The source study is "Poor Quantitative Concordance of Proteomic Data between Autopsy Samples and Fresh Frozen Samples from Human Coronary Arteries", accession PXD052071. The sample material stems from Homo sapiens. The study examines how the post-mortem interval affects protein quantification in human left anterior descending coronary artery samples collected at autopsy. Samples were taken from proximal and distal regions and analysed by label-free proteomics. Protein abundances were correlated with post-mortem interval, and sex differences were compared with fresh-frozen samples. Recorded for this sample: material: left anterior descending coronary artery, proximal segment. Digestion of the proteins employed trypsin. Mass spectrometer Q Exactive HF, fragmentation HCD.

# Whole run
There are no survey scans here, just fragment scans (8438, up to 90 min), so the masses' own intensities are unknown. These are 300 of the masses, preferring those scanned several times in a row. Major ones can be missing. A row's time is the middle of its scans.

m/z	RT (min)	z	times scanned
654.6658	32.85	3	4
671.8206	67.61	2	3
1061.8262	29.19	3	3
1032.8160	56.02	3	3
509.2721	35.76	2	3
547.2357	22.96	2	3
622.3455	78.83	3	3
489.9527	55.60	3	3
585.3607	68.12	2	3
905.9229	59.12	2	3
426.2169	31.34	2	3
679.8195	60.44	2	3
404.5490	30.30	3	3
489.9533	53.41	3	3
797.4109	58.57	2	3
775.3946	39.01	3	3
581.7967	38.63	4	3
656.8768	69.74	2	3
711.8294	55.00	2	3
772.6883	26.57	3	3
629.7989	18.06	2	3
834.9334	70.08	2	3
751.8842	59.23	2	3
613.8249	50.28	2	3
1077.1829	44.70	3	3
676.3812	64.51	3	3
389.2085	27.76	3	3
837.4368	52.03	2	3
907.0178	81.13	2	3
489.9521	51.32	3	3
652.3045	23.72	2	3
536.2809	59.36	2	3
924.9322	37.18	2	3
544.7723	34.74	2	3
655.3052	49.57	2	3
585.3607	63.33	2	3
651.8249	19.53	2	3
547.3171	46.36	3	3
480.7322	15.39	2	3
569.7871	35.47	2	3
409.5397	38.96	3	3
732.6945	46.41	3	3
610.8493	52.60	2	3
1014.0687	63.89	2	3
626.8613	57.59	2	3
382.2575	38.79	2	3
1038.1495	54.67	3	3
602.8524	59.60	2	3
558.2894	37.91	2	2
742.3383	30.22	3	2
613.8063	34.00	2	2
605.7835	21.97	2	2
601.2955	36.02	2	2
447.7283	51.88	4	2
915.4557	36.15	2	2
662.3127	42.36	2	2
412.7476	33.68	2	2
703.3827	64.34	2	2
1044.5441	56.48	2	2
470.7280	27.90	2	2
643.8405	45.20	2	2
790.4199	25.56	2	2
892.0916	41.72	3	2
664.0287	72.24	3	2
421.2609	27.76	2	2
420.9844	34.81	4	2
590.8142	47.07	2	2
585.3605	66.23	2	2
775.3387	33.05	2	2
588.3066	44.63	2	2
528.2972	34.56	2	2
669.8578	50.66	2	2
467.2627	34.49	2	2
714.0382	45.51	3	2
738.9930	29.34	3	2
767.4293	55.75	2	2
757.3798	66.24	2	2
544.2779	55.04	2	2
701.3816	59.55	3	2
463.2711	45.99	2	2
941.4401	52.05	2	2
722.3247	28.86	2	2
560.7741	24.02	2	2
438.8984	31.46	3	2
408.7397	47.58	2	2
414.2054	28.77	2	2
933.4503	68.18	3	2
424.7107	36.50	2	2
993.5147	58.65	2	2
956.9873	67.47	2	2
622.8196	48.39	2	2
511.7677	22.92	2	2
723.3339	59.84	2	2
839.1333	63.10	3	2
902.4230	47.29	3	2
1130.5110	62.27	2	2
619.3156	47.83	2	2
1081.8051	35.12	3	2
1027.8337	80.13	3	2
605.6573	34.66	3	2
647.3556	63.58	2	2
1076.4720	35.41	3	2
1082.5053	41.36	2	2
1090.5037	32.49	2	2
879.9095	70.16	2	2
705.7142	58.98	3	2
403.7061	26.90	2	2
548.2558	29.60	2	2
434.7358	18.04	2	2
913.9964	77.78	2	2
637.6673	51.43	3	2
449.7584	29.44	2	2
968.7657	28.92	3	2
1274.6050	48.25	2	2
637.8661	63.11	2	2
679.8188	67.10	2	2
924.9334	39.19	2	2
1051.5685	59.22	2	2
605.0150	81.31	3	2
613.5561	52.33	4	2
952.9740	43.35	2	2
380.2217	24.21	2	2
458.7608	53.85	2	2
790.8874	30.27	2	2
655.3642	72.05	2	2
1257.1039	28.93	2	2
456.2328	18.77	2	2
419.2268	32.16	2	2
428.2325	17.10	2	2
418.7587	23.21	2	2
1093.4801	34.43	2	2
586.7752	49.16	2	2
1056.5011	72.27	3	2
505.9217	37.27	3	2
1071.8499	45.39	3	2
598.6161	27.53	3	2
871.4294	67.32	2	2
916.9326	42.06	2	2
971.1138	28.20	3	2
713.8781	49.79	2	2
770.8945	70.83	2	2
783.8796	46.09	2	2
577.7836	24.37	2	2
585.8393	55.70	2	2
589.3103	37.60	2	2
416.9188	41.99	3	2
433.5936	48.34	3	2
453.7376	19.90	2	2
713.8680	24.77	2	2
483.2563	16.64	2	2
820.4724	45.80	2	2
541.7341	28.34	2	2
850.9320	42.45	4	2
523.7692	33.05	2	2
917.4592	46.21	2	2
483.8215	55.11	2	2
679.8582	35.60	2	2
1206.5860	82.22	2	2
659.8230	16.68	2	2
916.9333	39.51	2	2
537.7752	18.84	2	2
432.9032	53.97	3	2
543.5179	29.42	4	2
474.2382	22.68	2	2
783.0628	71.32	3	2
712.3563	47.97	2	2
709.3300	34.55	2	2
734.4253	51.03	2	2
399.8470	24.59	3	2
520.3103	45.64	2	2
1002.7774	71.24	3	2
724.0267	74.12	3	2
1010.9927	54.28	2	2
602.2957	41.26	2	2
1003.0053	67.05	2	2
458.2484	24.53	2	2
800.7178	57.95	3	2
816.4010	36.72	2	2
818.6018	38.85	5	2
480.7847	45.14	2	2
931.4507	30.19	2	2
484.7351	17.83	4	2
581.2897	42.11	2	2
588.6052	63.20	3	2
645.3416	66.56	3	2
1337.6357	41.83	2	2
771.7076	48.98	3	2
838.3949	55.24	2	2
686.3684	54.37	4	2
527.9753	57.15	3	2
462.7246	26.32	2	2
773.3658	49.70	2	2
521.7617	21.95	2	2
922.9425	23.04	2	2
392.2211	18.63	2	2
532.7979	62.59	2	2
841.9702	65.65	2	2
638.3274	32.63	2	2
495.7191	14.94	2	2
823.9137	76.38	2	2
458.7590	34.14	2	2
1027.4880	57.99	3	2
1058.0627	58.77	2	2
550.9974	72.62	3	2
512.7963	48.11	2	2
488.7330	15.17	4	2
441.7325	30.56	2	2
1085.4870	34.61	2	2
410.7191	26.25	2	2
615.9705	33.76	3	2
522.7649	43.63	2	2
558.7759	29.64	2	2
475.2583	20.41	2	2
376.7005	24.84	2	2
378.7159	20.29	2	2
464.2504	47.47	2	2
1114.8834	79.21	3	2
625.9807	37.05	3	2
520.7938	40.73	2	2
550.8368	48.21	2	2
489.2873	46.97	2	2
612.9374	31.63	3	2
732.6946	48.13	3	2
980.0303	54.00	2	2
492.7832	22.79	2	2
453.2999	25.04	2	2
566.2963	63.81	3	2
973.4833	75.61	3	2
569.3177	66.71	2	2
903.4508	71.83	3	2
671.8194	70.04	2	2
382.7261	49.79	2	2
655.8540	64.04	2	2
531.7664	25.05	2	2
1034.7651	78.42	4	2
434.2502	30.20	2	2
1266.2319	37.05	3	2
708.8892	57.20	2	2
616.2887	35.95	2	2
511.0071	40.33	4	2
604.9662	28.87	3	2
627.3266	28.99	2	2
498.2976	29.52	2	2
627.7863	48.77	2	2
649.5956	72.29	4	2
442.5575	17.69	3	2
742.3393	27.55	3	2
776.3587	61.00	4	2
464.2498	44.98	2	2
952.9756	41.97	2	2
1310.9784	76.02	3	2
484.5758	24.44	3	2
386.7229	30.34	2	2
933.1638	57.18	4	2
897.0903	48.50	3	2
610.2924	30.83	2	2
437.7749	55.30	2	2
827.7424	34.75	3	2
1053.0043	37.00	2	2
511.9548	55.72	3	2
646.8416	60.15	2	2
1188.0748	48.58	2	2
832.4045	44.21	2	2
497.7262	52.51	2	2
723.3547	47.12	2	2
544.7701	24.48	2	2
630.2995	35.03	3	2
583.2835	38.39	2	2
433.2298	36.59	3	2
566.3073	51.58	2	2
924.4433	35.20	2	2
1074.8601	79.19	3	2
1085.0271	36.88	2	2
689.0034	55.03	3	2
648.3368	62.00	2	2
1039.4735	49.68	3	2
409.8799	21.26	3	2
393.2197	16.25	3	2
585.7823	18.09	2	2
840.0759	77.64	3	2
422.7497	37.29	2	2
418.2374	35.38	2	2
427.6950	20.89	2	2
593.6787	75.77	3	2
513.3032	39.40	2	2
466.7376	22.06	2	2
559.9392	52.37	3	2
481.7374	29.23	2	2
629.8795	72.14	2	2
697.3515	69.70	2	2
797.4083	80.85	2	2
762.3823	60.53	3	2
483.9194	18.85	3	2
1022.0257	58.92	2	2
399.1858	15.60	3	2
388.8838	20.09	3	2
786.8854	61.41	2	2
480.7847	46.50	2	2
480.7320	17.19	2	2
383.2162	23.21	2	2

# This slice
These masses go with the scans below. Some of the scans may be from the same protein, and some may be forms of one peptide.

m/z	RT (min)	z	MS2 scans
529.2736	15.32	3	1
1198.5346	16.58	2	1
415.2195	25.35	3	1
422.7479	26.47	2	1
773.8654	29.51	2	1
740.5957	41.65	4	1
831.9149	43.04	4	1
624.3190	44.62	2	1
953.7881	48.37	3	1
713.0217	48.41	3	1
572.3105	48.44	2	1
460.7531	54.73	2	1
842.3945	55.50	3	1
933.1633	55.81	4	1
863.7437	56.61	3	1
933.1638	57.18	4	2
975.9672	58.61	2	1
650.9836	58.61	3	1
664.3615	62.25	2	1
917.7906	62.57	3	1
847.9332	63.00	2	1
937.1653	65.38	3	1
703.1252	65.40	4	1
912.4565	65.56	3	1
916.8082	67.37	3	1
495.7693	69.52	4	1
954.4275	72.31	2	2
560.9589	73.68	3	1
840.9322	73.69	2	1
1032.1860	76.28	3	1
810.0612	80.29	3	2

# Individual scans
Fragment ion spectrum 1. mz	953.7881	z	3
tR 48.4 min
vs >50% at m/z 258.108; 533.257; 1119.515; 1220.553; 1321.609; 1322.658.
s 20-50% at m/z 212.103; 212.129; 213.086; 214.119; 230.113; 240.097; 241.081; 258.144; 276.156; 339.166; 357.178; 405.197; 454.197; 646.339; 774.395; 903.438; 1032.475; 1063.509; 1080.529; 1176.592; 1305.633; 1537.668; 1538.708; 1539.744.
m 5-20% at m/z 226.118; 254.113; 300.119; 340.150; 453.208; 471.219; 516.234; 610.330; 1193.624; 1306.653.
Ion assignments: 212.103 is internal NP | 214.119 is internal VN | 230.113 is a2 | 240.097 is b2-H2O | 241.081 is b2-NH3 | 258.108 is b2 | 258.144 is y2-H2O | 276.156 is y2 | 339.166 is b3-H2O | 340.150 is b3-NH3 | 357.178 is b3 | 405.197 is y3 | 453.208 is b4-H2O | 454.197 is b4-NH3 | 471.219 is b4 | 516.234 is y4-NH3 | 533.257 is y4 | 610.330 is internal PVRQE | 646.339 is y5 | 774.395 is y6 | 903.438 is y7 | 1032.475 is y8 | 1063.509 is b9-NH3 | 1080.529 is b9 | 1119.515 is y9 | 1176.592 is b10-NH3 | 1193.624 is b10 | 1220.553 is y10 | 1305.633 is b11-NH3 | 1321.609 is y11 | 1322.658 is b11 | 1537.668 is y13
Ranked matches:
- QEVNPVRQEIESETTSEEQIQEEK	0.99

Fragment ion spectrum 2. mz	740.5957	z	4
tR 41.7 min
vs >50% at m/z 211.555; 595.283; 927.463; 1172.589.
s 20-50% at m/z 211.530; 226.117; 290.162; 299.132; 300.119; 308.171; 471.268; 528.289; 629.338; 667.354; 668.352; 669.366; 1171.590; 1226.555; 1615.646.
Ion assignments: 226.117 is internal GPA | 300.119 is internal GEP(+15.99) | 471.268 is y5 | 528.289 is y6 | 595.283 is b8 | 629.338 is y7 | 927.463 is y10
Ranked matches:
- GPP(+15.99)GAAGAP(+15.99)GPQGFQGPAGEP(+15.99)GEP(+15.99)GQTGPAGAR	0.30

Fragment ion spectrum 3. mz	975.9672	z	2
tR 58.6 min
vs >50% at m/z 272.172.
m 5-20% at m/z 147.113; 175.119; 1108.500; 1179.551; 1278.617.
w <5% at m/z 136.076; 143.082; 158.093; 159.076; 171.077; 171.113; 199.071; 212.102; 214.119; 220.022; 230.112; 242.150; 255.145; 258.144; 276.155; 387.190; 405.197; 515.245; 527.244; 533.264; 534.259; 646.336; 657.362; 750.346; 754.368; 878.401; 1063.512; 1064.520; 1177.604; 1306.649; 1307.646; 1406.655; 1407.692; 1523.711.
Ion assignments: 158.093 is y1-NH3 | 159.076 is internal GT | 171.113 is b2 | 175.119 is y1 | 212.102 is internal TQ-H2O | 230.112 is internal TQ | 255.145 is y2-NH3 | 272.172 is y2 | 387.190 is b4 | 527.244 is b6-H2O | 750.346 is y6 | 754.368 is y13^2 | 878.401 is y7 | 1108.500 is y9 | 1179.551 is y10 | 1278.617 is y11 | 1406.655 is y12
Ranked matches:
- IGTDGTQVAMVQFTDDPR	0.99

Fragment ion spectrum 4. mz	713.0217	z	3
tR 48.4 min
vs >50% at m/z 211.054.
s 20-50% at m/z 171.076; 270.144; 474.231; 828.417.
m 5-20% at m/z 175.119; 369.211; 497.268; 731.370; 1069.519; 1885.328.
Ion assignments: 175.119 is y1 | 270.144 is internal P(+15.99)GV | 369.211 is internal P(+15.99)GVV | 474.231 is y4 | 497.268 is internal P(+15.99)GVVGA | 731.370 is y7 | 828.417 is y8 | 1069.519 is y11
Ranked matches:
- GEP(+15.99)GVVGAVGTAGPSGPSGLP(+15.99)GER	0.40

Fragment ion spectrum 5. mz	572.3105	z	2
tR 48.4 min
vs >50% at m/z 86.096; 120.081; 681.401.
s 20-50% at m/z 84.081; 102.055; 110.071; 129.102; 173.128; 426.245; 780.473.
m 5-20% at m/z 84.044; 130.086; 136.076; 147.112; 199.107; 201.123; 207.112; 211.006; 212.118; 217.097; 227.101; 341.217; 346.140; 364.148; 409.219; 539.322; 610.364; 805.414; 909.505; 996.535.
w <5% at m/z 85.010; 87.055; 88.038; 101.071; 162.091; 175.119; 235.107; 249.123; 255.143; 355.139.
Ion assignments: 84.044 is Imm-E-H2O | 86.096 is Imm-L/I | 102.055 is Imm-E | 120.081 is Imm-F | 175.119 is y1 | 207.112 is a2 | 217.097 is b2-H2O | 235.107 is b2 | 255.143 is y2-NH3 | 346.140 is b3-H2O | 364.148 is b3 | 409.219 is y4-NH3 | 426.245 is y4 | 539.322 is y5 | 610.364 is y6 | 681.401 is y7 | 780.473 is y8 | 909.505 is y9 | 996.535 is y10
Ranked matches:
- FSEVAALPGPR	0.99

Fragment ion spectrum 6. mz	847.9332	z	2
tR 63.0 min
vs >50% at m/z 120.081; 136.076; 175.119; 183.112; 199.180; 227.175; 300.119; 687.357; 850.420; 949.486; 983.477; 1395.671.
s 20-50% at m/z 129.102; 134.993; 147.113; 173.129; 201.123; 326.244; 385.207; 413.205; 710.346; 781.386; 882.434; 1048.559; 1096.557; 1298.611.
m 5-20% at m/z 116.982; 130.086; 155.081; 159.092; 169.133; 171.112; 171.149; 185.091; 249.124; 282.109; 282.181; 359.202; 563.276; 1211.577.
Ion assignments: 120.081 is Imm-F | 173.129 is a2 | 175.119 is y1 | 183.112 is b2-H2O | 201.123 is b2 | 282.109 is internal PSD-H2O | 282.181 is b3-H2O | 300.119 is internal PSD | 385.207 is internal TVPS | 413.205 is internal PSDI | 563.276 is y5 | 710.346 is y6 | 781.386 is y7 | 882.434 is y8 | 983.477 is y9 | 1096.557 is y10 | 1211.577 is y11 | 1298.611 is y12 | 1395.671 is y13
Ranked matches:
- VTVPSDITTAFSSVDR	0.99

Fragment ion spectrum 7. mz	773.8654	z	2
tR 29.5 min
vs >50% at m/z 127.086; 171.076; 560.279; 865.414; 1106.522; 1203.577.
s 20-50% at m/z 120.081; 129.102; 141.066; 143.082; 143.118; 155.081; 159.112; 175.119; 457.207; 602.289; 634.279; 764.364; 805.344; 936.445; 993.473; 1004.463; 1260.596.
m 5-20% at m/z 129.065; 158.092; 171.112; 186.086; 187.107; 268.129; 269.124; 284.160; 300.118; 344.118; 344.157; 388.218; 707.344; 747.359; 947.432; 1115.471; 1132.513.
Ion assignments: 120.081 is Imm-F | 127.086 is internal GP-CO | 129.065 is internal GA | 141.066 is b2-H2O | 143.082 is internal P(+15.99)G-CO | 155.081 is internal GP | 158.092 is y1-NH3 | 171.076 is internal P(+15.99)G | 175.119 is y1 | 186.086 is internal QG | 268.129 is internal GPP(+15.99) | 269.124 is b3-H2O | 344.157 is b4 | 560.279 is y6 | 602.289 is y13^2 | 707.344 is y7 | 764.364 is y8 | 865.414 is y9 | 936.445 is y10 | 993.473 is y11 | 1106.522 is y12 | 1203.577 is y13 | 1260.596 is y14
Ranked matches:
- GTQGPP(+15.99)GATGFP(+15.99)GSAGR	0.75

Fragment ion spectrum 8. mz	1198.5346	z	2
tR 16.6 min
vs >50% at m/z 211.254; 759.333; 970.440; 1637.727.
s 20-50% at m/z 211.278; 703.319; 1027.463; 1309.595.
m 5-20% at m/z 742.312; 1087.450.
Ion assignments: 703.319 is y7 | 970.440 is y10 | 1027.463 is y11 | 1087.450 is b12 | 1309.595 is y14 | 1637.727 is y18
Ranked matches:
- GESGNKGEP(+15.99)GSAGPQGPP(+15.99)GPSGEEGK	0.35

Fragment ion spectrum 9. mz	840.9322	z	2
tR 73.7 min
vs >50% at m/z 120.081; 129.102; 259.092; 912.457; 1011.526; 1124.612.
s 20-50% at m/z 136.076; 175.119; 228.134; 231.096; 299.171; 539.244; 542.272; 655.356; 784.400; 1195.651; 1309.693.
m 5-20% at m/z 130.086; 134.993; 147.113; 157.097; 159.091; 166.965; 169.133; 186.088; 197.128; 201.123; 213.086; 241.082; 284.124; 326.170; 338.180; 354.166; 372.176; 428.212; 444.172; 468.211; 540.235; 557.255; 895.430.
Ion assignments: 120.081 is Imm-F | 136.076 is Imm-Y | 175.119 is y1 | 186.088 is internal NA | 228.134 is internal IN | 231.096 is a2 | 241.082 is b2-H2O | 259.092 is b2 | 299.171 is internal INA | 338.180 is y2 | 354.166 is b3-H2O | 372.176 is b3 | 428.212 is internal EINA | 468.211 is b4-H2O | 539.244 is b5-H2O | 540.235 is b5-NH3 | 542.272 is y4 | 557.255 is b5 | 655.356 is y5 | 784.400 is y6 | 895.430 is y7-NH3 | 912.457 is y7 | 1011.526 is y8 | 1124.612 is y9 | 1195.651 is y10 | 1309.693 is y11
Ranked matches:
- EEINALVQELGFYR	0.99

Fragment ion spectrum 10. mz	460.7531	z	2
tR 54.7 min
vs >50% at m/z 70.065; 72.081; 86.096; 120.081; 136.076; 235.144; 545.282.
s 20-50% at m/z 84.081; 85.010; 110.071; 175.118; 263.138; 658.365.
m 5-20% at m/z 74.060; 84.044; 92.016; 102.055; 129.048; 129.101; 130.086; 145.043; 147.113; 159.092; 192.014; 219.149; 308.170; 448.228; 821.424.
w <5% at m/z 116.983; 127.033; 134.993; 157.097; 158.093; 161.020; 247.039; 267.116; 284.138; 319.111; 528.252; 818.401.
Ion assignments: 70.065 is Imm-P | 72.081 is Imm-V | 86.096 is Imm-L/I | 136.076 is Imm-Y | 158.093 is y1-NH3 | 159.092 is Imm-W | 175.118 is y1 | 235.144 is a2 | 263.138 is b2 | 284.138 is internal PW | 448.228 is y3 | 528.252 is y4-NH3 | 545.282 is y4 | 658.365 is y5 | 821.424 is y6
Ranked matches:
- VYLPWSR	0.99

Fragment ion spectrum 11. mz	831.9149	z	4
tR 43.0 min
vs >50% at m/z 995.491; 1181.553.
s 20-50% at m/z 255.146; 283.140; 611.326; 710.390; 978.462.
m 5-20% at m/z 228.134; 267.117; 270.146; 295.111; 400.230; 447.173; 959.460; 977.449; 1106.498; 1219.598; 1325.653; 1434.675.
Ion assignments: 228.134 is internal GGL | 255.146 is y2-NH3 | 270.146 is internal VGP(+15.99) | 283.140 is b4 | 611.326 is y6 | 710.390 is y7 | 978.462 is y10-NH3 | 995.491 is b11 | 1181.553 is y12 | 1434.675 is b32^2
Ranked matches:
- GPAGPMGLTGRP(+15.99)GPVGP(+15.99)P(+15.99)GSGGLKGEP(+15.99)GDVGPQGPR	0.15
- GPAGPMGLTGRP(+15.99)GP(+15.99)VGPP(+15.99)GSGGLKGEP(+15.99)GDVGPQGPR	0.15
The fragments leave the site open.

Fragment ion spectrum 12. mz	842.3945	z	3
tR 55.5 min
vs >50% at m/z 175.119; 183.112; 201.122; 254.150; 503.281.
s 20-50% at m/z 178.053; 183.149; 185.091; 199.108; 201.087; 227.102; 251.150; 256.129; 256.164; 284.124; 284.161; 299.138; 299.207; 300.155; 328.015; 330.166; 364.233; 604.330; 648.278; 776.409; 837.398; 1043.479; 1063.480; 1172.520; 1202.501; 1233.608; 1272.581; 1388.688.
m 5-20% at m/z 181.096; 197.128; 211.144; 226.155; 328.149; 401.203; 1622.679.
Ion assignments: 183.112 is b2-H2O | 201.122 is b2 | 254.150 is b3-H2O | 256.129 is internal TPG | 328.149 is internal EPT | 330.166 is internal TEV | 401.203 is b4 | 503.281 is y5 | 604.330 is y6 | 776.409 is y8
Ranked matches:
- LSAEPTEVRDMEEDFTATPGTTK	0.60

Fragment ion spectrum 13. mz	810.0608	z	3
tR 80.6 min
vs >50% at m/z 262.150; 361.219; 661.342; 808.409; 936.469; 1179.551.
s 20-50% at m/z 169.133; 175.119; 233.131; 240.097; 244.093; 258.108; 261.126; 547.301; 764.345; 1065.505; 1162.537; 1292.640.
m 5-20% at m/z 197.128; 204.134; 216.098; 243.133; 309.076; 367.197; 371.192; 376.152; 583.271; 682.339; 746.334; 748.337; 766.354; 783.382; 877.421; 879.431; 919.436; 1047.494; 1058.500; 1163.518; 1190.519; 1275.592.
Ion assignments: 175.119 is y1 | 197.128 is b2-CH4SO | 216.098 is internal NE-CO | 233.131 is a2 | 240.097 is internal EQ-H2O | 243.133 is internal LE | 244.093 is internal NE | 258.108 is internal EQ | 261.126 is b2 | 262.150 is y2 | 361.219 is y3 | 371.192 is internal LEQ | 376.152 is b3 | 547.301 is y4 | 661.342 is y5 | 746.334 is b7-H2O | 764.345 is b7 | 808.409 is y6 | 877.421 is b8 | 919.436 is y7-NH3 | 936.469 is y7 | 1047.494 is y8-H2O | 1065.505 is y8 | 1162.537 is y9-NH3 | 1179.551 is y9 | 1292.640 is y10
Ranked matches:
- M(+15.99)LN(+0.98)TSSLLEQLNEQFNWVSR via the M+2 peak	0.90

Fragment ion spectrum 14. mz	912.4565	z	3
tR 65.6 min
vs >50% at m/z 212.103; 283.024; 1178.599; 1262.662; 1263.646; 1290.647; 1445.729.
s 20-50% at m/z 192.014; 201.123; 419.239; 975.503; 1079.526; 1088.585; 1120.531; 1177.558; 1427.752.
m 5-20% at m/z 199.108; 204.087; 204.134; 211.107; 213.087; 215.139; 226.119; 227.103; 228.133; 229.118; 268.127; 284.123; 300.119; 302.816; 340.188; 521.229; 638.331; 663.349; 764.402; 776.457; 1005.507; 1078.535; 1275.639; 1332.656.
Ion assignments: 211.107 is internal PP(+15.99) | 268.127 is b3 | 340.188 is y5^2 | 419.239 is y3 | 638.331 is y11^2 | 764.402 is b8 | 1005.507 is b11 | 1120.531 is b12 | 1177.558 is b13 | 1178.599 is y10 | 1275.639 is y11 | 1290.647 is b14 | 1332.656 is y12 | 1445.729 is y13
Ranked matches:
- GPP(+15.99)GRP(+15.99)GLP(+15.99)GADGLP(+15.99)GPPGTMLM(+15.99)LPFR	0.15
- GP(+15.99)P(+15.99)GRPGLP(+15.99)GADGLP(+15.99)GPP(+15.99)GTMLMLPFR	0.15
The fragments leave the site open.

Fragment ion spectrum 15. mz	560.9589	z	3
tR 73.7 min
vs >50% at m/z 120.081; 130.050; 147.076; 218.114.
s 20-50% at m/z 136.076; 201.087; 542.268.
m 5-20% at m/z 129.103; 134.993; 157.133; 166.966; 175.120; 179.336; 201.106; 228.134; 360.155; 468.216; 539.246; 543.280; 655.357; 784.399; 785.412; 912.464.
The same neutral mass as scan 9, at another charge and at about the same time. The peaks in common include that scan's y1, y4, y5, y6 and y7.
Ion assignments: 120.081 is Imm-F | 136.076 is Imm-Y | 175.120 is y1 | 468.216 is b4-H2O | 539.246 is b5-H2O | 542.268 is y4 | 655.357 is y5 | 784.399 is y6 | 912.464 is y7
Ranked matches:
- EEINALVQELGFYR	0.90

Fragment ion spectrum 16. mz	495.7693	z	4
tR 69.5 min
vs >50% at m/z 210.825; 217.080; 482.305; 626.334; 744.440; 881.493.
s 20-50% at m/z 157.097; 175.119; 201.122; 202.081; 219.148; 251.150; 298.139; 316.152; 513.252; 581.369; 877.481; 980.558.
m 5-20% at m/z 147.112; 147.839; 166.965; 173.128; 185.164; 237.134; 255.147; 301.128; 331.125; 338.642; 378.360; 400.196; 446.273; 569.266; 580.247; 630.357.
Ion assignments: 157.097 is b2 | 175.119 is y1 | 255.147 is y2-NH3 | 331.125 is internal TDN | 400.196 is internal VHY | 482.305 is y4 | 569.266 is b6-NH3 | 581.369 is y5 | 744.440 is y6 | 881.493 is y7 | 980.558 is y8
Ranked matches:
- GVTDNVVDTVVHYVPLPR	0.90

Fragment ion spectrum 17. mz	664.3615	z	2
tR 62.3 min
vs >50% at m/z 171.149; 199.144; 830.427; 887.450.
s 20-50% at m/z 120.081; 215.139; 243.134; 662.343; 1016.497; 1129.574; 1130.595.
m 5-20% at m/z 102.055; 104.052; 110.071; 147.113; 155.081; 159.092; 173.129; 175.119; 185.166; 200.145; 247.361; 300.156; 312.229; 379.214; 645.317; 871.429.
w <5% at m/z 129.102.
Ion assignments: 102.055 is Imm-E | 120.081 is Imm-F | 155.081 is internal GP | 159.092 is Imm-W | 171.149 is a2 | 175.119 is y1 | 199.144 is b2 | 215.139 is internal LE-CO | 243.134 is internal LE | 300.156 is internal LEG | 312.229 is b3 | 379.214 is y3 | 645.317 is y5-NH3 | 662.343 is y5 | 830.427 is y7 | 887.450 is y8 | 1016.497 is y9 | 1129.574 is y10
Ranked matches:
- VVLEGPAPWGFR	0.99

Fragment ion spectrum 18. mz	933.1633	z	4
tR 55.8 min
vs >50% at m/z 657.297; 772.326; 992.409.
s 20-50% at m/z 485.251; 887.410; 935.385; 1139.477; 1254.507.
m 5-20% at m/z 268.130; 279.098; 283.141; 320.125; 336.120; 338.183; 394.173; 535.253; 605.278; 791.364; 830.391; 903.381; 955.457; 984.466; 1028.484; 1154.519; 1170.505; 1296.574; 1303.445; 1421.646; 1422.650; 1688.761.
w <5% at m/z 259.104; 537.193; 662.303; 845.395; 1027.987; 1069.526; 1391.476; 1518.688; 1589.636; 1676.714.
Ion assignments: 259.104 is internal SGGG | 268.130 is internal GPP(+15.99) | 279.098 is internal YD | 283.141 is b3 | 320.125 is internal DFG | 336.120 is internal GYD | 338.183 is y2 | 485.251 is y3 | 535.253 is internal PP(+15.99)GPP(+15.99)G | 605.278 is b6 | 657.297 is y5 | 662.303 is b7 | 772.326 is y6 | 830.391 is b9 | 887.410 is b10 | 935.385 is y7 | 984.466 is b11 | 992.409 is y8 | 1027.987 is b23^2 | 1028.484 is b23^2 iso1 | 1139.477 is y9 | 1154.519 is b13 | 1254.507 is y10 | 1421.646 is b16 | 1422.650 is b16 iso1 | 1518.688 is b17 | 1688.761 is b19
Ranked matches:
- GPQGHQGPAGPP(+15.99)GPP(+15.99)GPP(+15.99)GP(+15.99)PGVSGGGYDFGYDGDFYR	0.30
- GPQGHQGPAGPP(+15.99)GP(+15.99)PGPP(+15.99)GPP(+15.99)GVSGGGYDFGYDGDFYR	0.30
The fragments leave the site open.

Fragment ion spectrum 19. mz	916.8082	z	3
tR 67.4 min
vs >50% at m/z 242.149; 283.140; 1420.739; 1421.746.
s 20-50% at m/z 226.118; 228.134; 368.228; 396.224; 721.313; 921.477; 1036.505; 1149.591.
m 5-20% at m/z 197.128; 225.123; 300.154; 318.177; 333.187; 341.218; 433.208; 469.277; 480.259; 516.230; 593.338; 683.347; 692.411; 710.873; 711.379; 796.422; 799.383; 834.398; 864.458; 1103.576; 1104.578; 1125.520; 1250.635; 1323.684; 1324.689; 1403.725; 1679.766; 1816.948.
Ion assignments: 225.123 is b2-NH3 | 242.149 is b2 | 333.187 is y3 | 341.218 is internal LNI | 469.277 is b4 | 480.259 is y4 | 593.338 is y5 | 692.411 is y6 | 864.458 is y8 | 921.477 is y9 | 1036.505 is y10 | 1149.591 is y11 | 1250.635 is y12 | 1679.766 is y16
Ranked matches:
- LQLNIVEMKDENATLDGGDVLFTGR	0.90

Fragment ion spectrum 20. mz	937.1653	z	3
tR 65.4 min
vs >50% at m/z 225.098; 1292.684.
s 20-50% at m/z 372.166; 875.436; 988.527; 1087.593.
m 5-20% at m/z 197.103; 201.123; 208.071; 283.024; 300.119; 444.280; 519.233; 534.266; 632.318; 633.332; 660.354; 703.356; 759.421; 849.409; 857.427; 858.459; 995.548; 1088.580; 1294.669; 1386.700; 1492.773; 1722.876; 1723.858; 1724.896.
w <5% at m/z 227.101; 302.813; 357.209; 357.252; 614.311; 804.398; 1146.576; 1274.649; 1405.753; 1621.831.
Ion assignments: 197.103 is a2 | 201.123 is internal VT | 225.098 is b2 | 300.119 is internal DSP | 357.209 is internal LATA | 357.252 is y3 | 372.166 is b3 | 444.280 is y4 | 519.233 is b4 | 534.266 is internal PAEHV | 614.311 is b5-H2O | 632.318 is b5 | 633.332 is internal PAEHVV | 660.354 is y6 | 703.356 is b6 | 759.421 is y7 | 804.398 is b7 | 857.427 is b8-H2O | 875.436 is b8 | 988.527 is b9 | 995.548 is y9 | 1087.593 is b10 | 1274.649 is y12-H2O | 1292.684 is y12 | 1386.700 is b13-H2O | 1405.753 is y13 | 1492.773 is y14 | 1621.831 is y15 | 1722.876 is y16
Ranked matches:
- SHFFLATALVTESIPAEHVVTDSPIK	0.99

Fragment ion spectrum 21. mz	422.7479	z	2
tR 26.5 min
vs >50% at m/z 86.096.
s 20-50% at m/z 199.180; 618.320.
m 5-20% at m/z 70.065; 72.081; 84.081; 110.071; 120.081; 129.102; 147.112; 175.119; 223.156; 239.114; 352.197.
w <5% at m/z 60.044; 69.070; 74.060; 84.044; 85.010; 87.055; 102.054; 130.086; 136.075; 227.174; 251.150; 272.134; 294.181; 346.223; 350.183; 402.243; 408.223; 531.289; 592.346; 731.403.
Ion assignments: 60.044 is Imm-S | 84.044 is Imm-E-H2O | 86.096 is Imm-L/I | 87.055 is Imm-N | 102.054 is Imm-E | 175.119 is y1 | 199.180 is a2 | 227.174 is b2 | 272.134 is y2-NH3 | 402.243 is y3 | 531.289 is y4 | 618.320 is y5 | 731.403 is y6
Ranked matches:
- IISEINR	0.99

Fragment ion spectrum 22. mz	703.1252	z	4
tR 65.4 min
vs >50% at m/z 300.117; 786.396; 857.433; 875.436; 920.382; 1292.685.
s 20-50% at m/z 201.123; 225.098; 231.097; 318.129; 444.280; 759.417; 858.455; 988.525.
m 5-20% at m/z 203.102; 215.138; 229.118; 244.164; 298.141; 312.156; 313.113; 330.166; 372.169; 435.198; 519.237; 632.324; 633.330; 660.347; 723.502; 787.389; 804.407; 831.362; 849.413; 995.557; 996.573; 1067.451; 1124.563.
Same neutral mass as scan 20, at another charge and at about the same time. Recurring here: scan 20's b7, b8, b9, y4, y6, y7, y9 and y12.
Ion assignments: 201.123 is internal VT | 203.102 is internal TE-CO | 225.098 is b2 | 231.097 is internal TE | 298.141 is internal PAE | 300.117 is internal DSP | 312.156 is internal VTE-H2O | 318.129 is internal TES | 330.166 is internal VTE | 372.169 is b3 | 435.198 is internal PAEH | 444.280 is y4 | 519.237 is b4 | 632.324 is b5 | 660.347 is y6 | 759.417 is y7 | 786.396 is b7-H2O | 804.407 is b7 | 857.433 is b8-H2O | 875.436 is b8 | 988.525 is b9 | 995.557 is y9 | 1292.685 is y12
Ranked matches:
- SHFFLATALVTESIPAEHVVTDSPIK	0.90

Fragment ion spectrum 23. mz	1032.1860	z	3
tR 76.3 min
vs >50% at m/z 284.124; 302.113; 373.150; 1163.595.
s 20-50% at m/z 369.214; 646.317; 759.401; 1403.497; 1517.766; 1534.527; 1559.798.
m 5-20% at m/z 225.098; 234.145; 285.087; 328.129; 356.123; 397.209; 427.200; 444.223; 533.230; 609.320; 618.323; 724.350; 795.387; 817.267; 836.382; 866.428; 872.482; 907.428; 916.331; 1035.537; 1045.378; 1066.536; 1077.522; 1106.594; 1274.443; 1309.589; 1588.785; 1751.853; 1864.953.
Ion assignments: 302.113 is b2 | 373.150 is b3 | 646.317 is y5-H2O | 836.382 is y7 | 907.428 is y8 | 1077.522 is y10 | 1517.766 is y14 | 1559.798 is b15-H2O | 1588.785 is y15 | 1751.853 is y16 | 1864.953 is y17
Ranked matches:
- WDAVPGASGYLILYAPLTEGLAGDEKEMK	0.90

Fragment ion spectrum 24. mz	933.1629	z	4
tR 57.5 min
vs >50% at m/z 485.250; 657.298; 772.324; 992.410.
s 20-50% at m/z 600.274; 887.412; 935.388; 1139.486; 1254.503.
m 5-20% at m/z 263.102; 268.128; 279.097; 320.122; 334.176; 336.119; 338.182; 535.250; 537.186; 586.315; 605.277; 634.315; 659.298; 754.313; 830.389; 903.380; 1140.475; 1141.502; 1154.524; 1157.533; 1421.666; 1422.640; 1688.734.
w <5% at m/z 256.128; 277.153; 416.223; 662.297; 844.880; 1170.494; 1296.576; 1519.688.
Ion assignments: 263.102 is internal DF | 268.128 is internal GPP(+15.99) | 279.097 is internal YD | 320.122 is internal DFG | 336.119 is internal GYD | 338.182 is y2 | 485.250 is y3 | 535.250 is internal PP(+15.99)GPP(+15.99)G | 600.274 is y4 | 605.277 is b6 | 657.298 is y5 | 662.297 is b7 | 754.313 is y6-H2O | 772.324 is y6 | 830.389 is b9 | 887.412 is b10 | 935.388 is y7 | 992.410 is y8 | 1139.486 is y9 | 1154.524 is b13 | 1254.503 is y10
Ranked matches:
- GPQGHQGPAGPP(+15.99)GPP(+15.99)GPP(+15.99)GP(+15.99)PGVSGGGYDFGYDGDFYR	0.10
- GPQGHQGPAGPP(+15.99)GPP(+15.99)GP(+15.99)PGPP(+15.99)GVSGGGYDFGYDGDFYR	0.10
- GPQGHQGPAGPP(+15.99)GPP(+15.99)GP(+15.99)P(+15.99)GPPGVSGGGYDFGYDGDFYR	0.05
- GPQGHQGPAGPP(+15.99)GPP(+15.99)GPPGP(+15.99)P(+15.99)GVSGGGYDFGYDGDFYR	0.05
The fragments leave the site open.

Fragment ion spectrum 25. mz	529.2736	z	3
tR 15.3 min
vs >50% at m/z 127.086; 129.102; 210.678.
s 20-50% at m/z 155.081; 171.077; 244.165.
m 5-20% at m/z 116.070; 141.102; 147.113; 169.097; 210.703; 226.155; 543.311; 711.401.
Ion assignments: 127.086 is a2 | 129.102 is y1-H2O | 141.102 is internal PA-CO | 147.113 is y1 | 155.081 is b2 | 169.097 is internal PA | 226.155 is y2-H2O | 244.165 is y2 | 543.311 is y5 | 711.401 is y7
Ranked matches:
- GPTSTTSDKPAPTTPK	0.90

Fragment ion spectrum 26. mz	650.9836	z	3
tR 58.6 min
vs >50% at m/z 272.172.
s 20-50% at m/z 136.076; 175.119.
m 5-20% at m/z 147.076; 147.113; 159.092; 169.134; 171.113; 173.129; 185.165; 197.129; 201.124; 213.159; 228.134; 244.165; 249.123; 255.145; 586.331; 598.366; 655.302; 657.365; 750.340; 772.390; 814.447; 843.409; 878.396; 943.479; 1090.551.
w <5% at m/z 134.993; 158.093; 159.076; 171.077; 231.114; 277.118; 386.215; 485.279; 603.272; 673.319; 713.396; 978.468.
The same neutral mass as scan 3, in a different charge state and at about the same time. Shared peaks include that scan's b2, y1, y2, y6 and y7.
Ion assignments: 158.093 is y1-NH3 | 159.076 is internal GT | 171.113 is b2 | 175.119 is y1 | 228.134 is internal QV | 231.114 is internal MV | 244.165 is a3 | 249.123 is internal FT | 255.145 is y2-NH3 | 272.172 is y2 | 603.272 is y5 | 655.302 is b7-H2O | 673.319 is b7 | 750.340 is y6 | 772.390 is b8 | 843.409 is b9 | 878.396 is y7
Ranked matches:
- IGTDGTQVAMVQFTDDPR	0.90
Further peaks fit a co-eluting peptide: VLFETDLVNPR [z=2] - 213.159 is b2 | 386.215 is y3 | 598.366 is y5 | 713.396 is y6 | 814.447 is y7 | 943.479 is y8 | 1090.551 is y9

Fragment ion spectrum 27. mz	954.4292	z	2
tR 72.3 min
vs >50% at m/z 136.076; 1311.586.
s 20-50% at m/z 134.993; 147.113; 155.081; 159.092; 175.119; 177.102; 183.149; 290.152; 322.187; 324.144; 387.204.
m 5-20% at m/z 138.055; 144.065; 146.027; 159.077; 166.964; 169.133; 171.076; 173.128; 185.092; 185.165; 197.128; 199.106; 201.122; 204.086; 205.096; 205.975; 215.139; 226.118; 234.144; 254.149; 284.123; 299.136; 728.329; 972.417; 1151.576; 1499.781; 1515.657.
Ion assignments: 175.119 is y1 | 177.102 is a2 | 205.096 is b2 | 322.187 is y2 | 728.329 is y6 | 972.417 is y8 | 1311.586 is y11 | 1515.657 is y13
Ranked matches:
- GFSTGFPLEEDFSGDFR	0.90

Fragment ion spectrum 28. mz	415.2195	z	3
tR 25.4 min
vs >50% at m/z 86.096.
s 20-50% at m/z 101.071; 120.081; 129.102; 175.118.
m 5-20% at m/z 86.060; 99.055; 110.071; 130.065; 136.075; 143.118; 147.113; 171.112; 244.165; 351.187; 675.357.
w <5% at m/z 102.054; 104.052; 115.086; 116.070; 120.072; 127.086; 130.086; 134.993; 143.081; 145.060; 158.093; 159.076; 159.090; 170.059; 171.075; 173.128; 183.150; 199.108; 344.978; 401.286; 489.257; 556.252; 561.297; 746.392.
Ion assignments: 99.055 is b2-NH3^2 | 101.071 is Imm-Q | 110.071 is Imm-H | 120.081 is Imm-F | 158.093 is y1-NH3 | 159.090 is Imm-W | 175.118 is y1 | 351.187 is b3 | 489.257 is y3 | 675.357 is y5 | 746.392 is y6
Ranked matches:
- RGHFASVWQR	0.99

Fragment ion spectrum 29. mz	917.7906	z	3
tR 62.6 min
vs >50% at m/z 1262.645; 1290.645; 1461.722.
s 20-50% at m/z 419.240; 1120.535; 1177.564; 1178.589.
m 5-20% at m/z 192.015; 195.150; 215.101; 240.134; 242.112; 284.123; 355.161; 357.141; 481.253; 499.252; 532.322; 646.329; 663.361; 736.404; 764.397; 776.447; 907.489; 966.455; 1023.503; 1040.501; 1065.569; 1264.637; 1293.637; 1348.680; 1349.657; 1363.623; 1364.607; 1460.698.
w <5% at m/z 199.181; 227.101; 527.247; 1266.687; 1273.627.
Ion assignments: 227.101 is internal P(+15.99)P(+15.99) | 240.134 is a3 | 242.112 is internal P(+15.99)GA | 284.123 is internal P(+15.99)GP(+15.99) | 357.141 is internal P(+15.99)GAD | 419.240 is y3 | 481.253 is b5 | 527.247 is internal P(+15.99)GADGL | 532.322 is y4 | 646.329 is y11^2 | 663.361 is y5 | 736.404 is a8 | 764.397 is b8 | 776.447 is y6 | 907.489 is y7 | 1065.569 is y9 | 1120.535 is b12 | 1177.564 is b13 | 1178.589 is y10 | 1262.645 is a14 | 1273.627 is b14-NH3 | 1290.645 is b14 | 1348.680 is y12 | 1460.698 is b16 | 1461.722 is y13
Ranked matches:
- GPP(+15.99)GRP(+15.99)GLP(+15.99)GADGLP(+15.99)GP(+15.99)P(+15.99)GTMLMLPFR	0.70

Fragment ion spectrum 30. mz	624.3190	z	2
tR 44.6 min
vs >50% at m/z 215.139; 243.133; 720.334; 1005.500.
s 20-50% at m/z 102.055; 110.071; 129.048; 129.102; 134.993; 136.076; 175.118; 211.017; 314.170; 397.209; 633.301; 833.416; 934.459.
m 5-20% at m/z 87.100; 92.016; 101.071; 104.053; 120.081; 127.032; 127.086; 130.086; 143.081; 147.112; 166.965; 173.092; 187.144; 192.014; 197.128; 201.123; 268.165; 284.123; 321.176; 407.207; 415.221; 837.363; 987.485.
Ion assignments: 102.055 is Imm-E | 104.053 is Imm-M | 173.092 is internal AT | 175.118 is y1 | 201.123 is internal IS | 215.139 is a2 | 243.133 is b2 | 314.170 is b3 | 397.209 is b4-H2O | 407.207 is y3 | 415.221 is b4 | 633.301 is y5 | 720.334 is y6 | 833.416 is y7 | 934.459 is y8 | 987.485 is y9-H2O | 1005.500 is y9
Ranked matches:
- LEATISPETMR	0.99

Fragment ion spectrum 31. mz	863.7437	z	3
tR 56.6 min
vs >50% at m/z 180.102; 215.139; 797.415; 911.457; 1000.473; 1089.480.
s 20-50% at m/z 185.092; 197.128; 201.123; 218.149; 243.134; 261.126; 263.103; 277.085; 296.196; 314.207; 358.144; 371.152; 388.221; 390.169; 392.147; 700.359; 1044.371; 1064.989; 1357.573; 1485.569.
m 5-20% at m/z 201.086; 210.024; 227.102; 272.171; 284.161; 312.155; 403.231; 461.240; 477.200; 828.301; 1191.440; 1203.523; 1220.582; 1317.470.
Ion assignments: 201.123 is b2 | 296.196 is b3-H2O | 314.207 is b3 | 390.169 is internal LM(+15.99)E | 403.231 is y3 | 461.240 is b4 | 477.200 is internal SLM(+15.99)E | 700.359 is y6 | 797.415 is y7 | 911.457 is y8 | 1000.473 is y17^2 | 1064.989 is y18^2
Ranked matches:
- LSLM(+15.99)EPESEFRDIDNPPAEVER	0.90

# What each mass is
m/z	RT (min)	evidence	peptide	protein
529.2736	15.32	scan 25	GPTSTTSDKPAPTTPK	PRG4
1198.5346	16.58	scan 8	GESGNKGEP(+15.99)GSAGPQGPP(+15.99)GPSGEEGK (only a guess)	COL1A2, if the peptide is right
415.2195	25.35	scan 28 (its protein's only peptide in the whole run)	RGHFASVWQR	ASPH (rests on one peptide)
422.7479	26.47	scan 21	IISEINR	EMILIN1
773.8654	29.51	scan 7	GTQGPP(+15.99)GATGFP(+15.99)GSAGR (uncertain)	COL5A2, if the peptide is right
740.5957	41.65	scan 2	GPP(+15.99)GAAGAP(+15.99)GPQGFQGPAGEP(+15.99)GEP(+15.99)GQTGPAGAR (only a guess)	COL1A2, if the peptide is right
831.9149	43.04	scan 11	GPAGPMGLTGRP(+15.99)GPVGP(+15.99)P(+15.99)GSGGLKGEP(+15.99)GDVGPQGPR (only a guess)	COL5A1, if the peptide is right
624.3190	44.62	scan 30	LEATISPETMR	VCAN
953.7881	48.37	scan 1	QEVNPVRQEIESETTSEEQIQEEK	VCAN
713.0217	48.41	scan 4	GEP(+15.99)GVVGAVGTAGPSGPSGLP(+15.99)GER (only a guess)	COL1A2, if the peptide is right
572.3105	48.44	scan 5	FSEVAALPGPR	PLIN1
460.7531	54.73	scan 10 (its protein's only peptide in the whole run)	VYLPWSR	CFHR4 (rests on one peptide)
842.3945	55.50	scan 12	LSAEPTEVRDMEEDFTATPGTTK (uncertain)	VCAN, if the peptide is right
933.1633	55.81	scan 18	GPQGHQGPAGPP(+15.99)GPP(+15.99)GPP(+15.99)GP(+15.99)PGVSGGGYDFGYDGDFYR (only a guess)	COL1A2, if the peptide is right
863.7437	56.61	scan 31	LSLM(+15.99)EPESEFRDIDNPPAEVER	PLIN1
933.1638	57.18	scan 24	GPQGHQGPAGPP(+15.99)GPP(+15.99)GPP(+15.99)GP(+15.99)PGVSGGGYDFGYDGDFYR (only a guess)	COL1A2, if the peptide is right
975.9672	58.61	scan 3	IGTDGTQVAMVQFTDDPR	COL14A1
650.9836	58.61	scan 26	IGTDGTQVAMVQFTDDPR	COL14A1
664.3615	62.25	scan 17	VVLEGPAPWGFR	PDLIM7
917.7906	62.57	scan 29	GPP(+15.99)GRP(+15.99)GLP(+15.99)GADGLP(+15.99)GP(+15.99)P(+15.99)GTMLMLPFR (uncertain)	COL5A1 (or a close relative), if the peptide is right
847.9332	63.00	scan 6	VTVPSDITTAFSSVDR	VCAN
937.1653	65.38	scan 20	SHFFLATALVTESIPAEHVVTDSPIK	VCAN
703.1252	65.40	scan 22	SHFFLATALVTESIPAEHVVTDSPIK	VCAN
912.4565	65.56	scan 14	GPP(+15.99)GRP(+15.99)GLP(+15.99)GADGLP(+15.99)GPPGTMLM(+15.99)LPFR (only a guess)	COL5A1 (or a close relative), if the peptide is right
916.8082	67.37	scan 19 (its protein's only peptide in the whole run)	LQLNIVEMKDENATLDGGDVLFTGR	DDAH1 (rests on one peptide)
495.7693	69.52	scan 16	GVTDNVVDTVVHYVPLPR	PLIN1
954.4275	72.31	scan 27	GFSTGFPLEEDFSGDFR	VCAN
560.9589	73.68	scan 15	EEINALVQELGFYR	SELENOM
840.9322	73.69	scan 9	EEINALVQELGFYR	SELENOM
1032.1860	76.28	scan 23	WDAVPGASGYLILYAPLTEGLAGDEKEMK	COL14A1
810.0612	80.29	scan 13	M(+15.99)LN(+0.98)TSSLLEQLNEQFNWVSR via the M+2 peak	CLU

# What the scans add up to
- Scans 1, 6, 20, 22, 27 and 30: 5 peptides of Versican core protein (VCAN, P13611). These scans cover residues 1012-1022, 1201-1216, 1923-1939, 2101-2124 and 2203-2228 of its 3396 residues. Scan 12 may belong here too.
- Scans 3, 23 and 26: 2 peptides of Collagen alpha-1(XIV) chain (COL14A1, Q05707). These scans cover residues 463-491 and 1065-1082 of its 1796 residues.
- Scans 5, 16 and 31: 3 peptides of Perilipin-1 (PLIN1, O60240). These scans cover residues 319-329 and 389-428 of its 522 residues.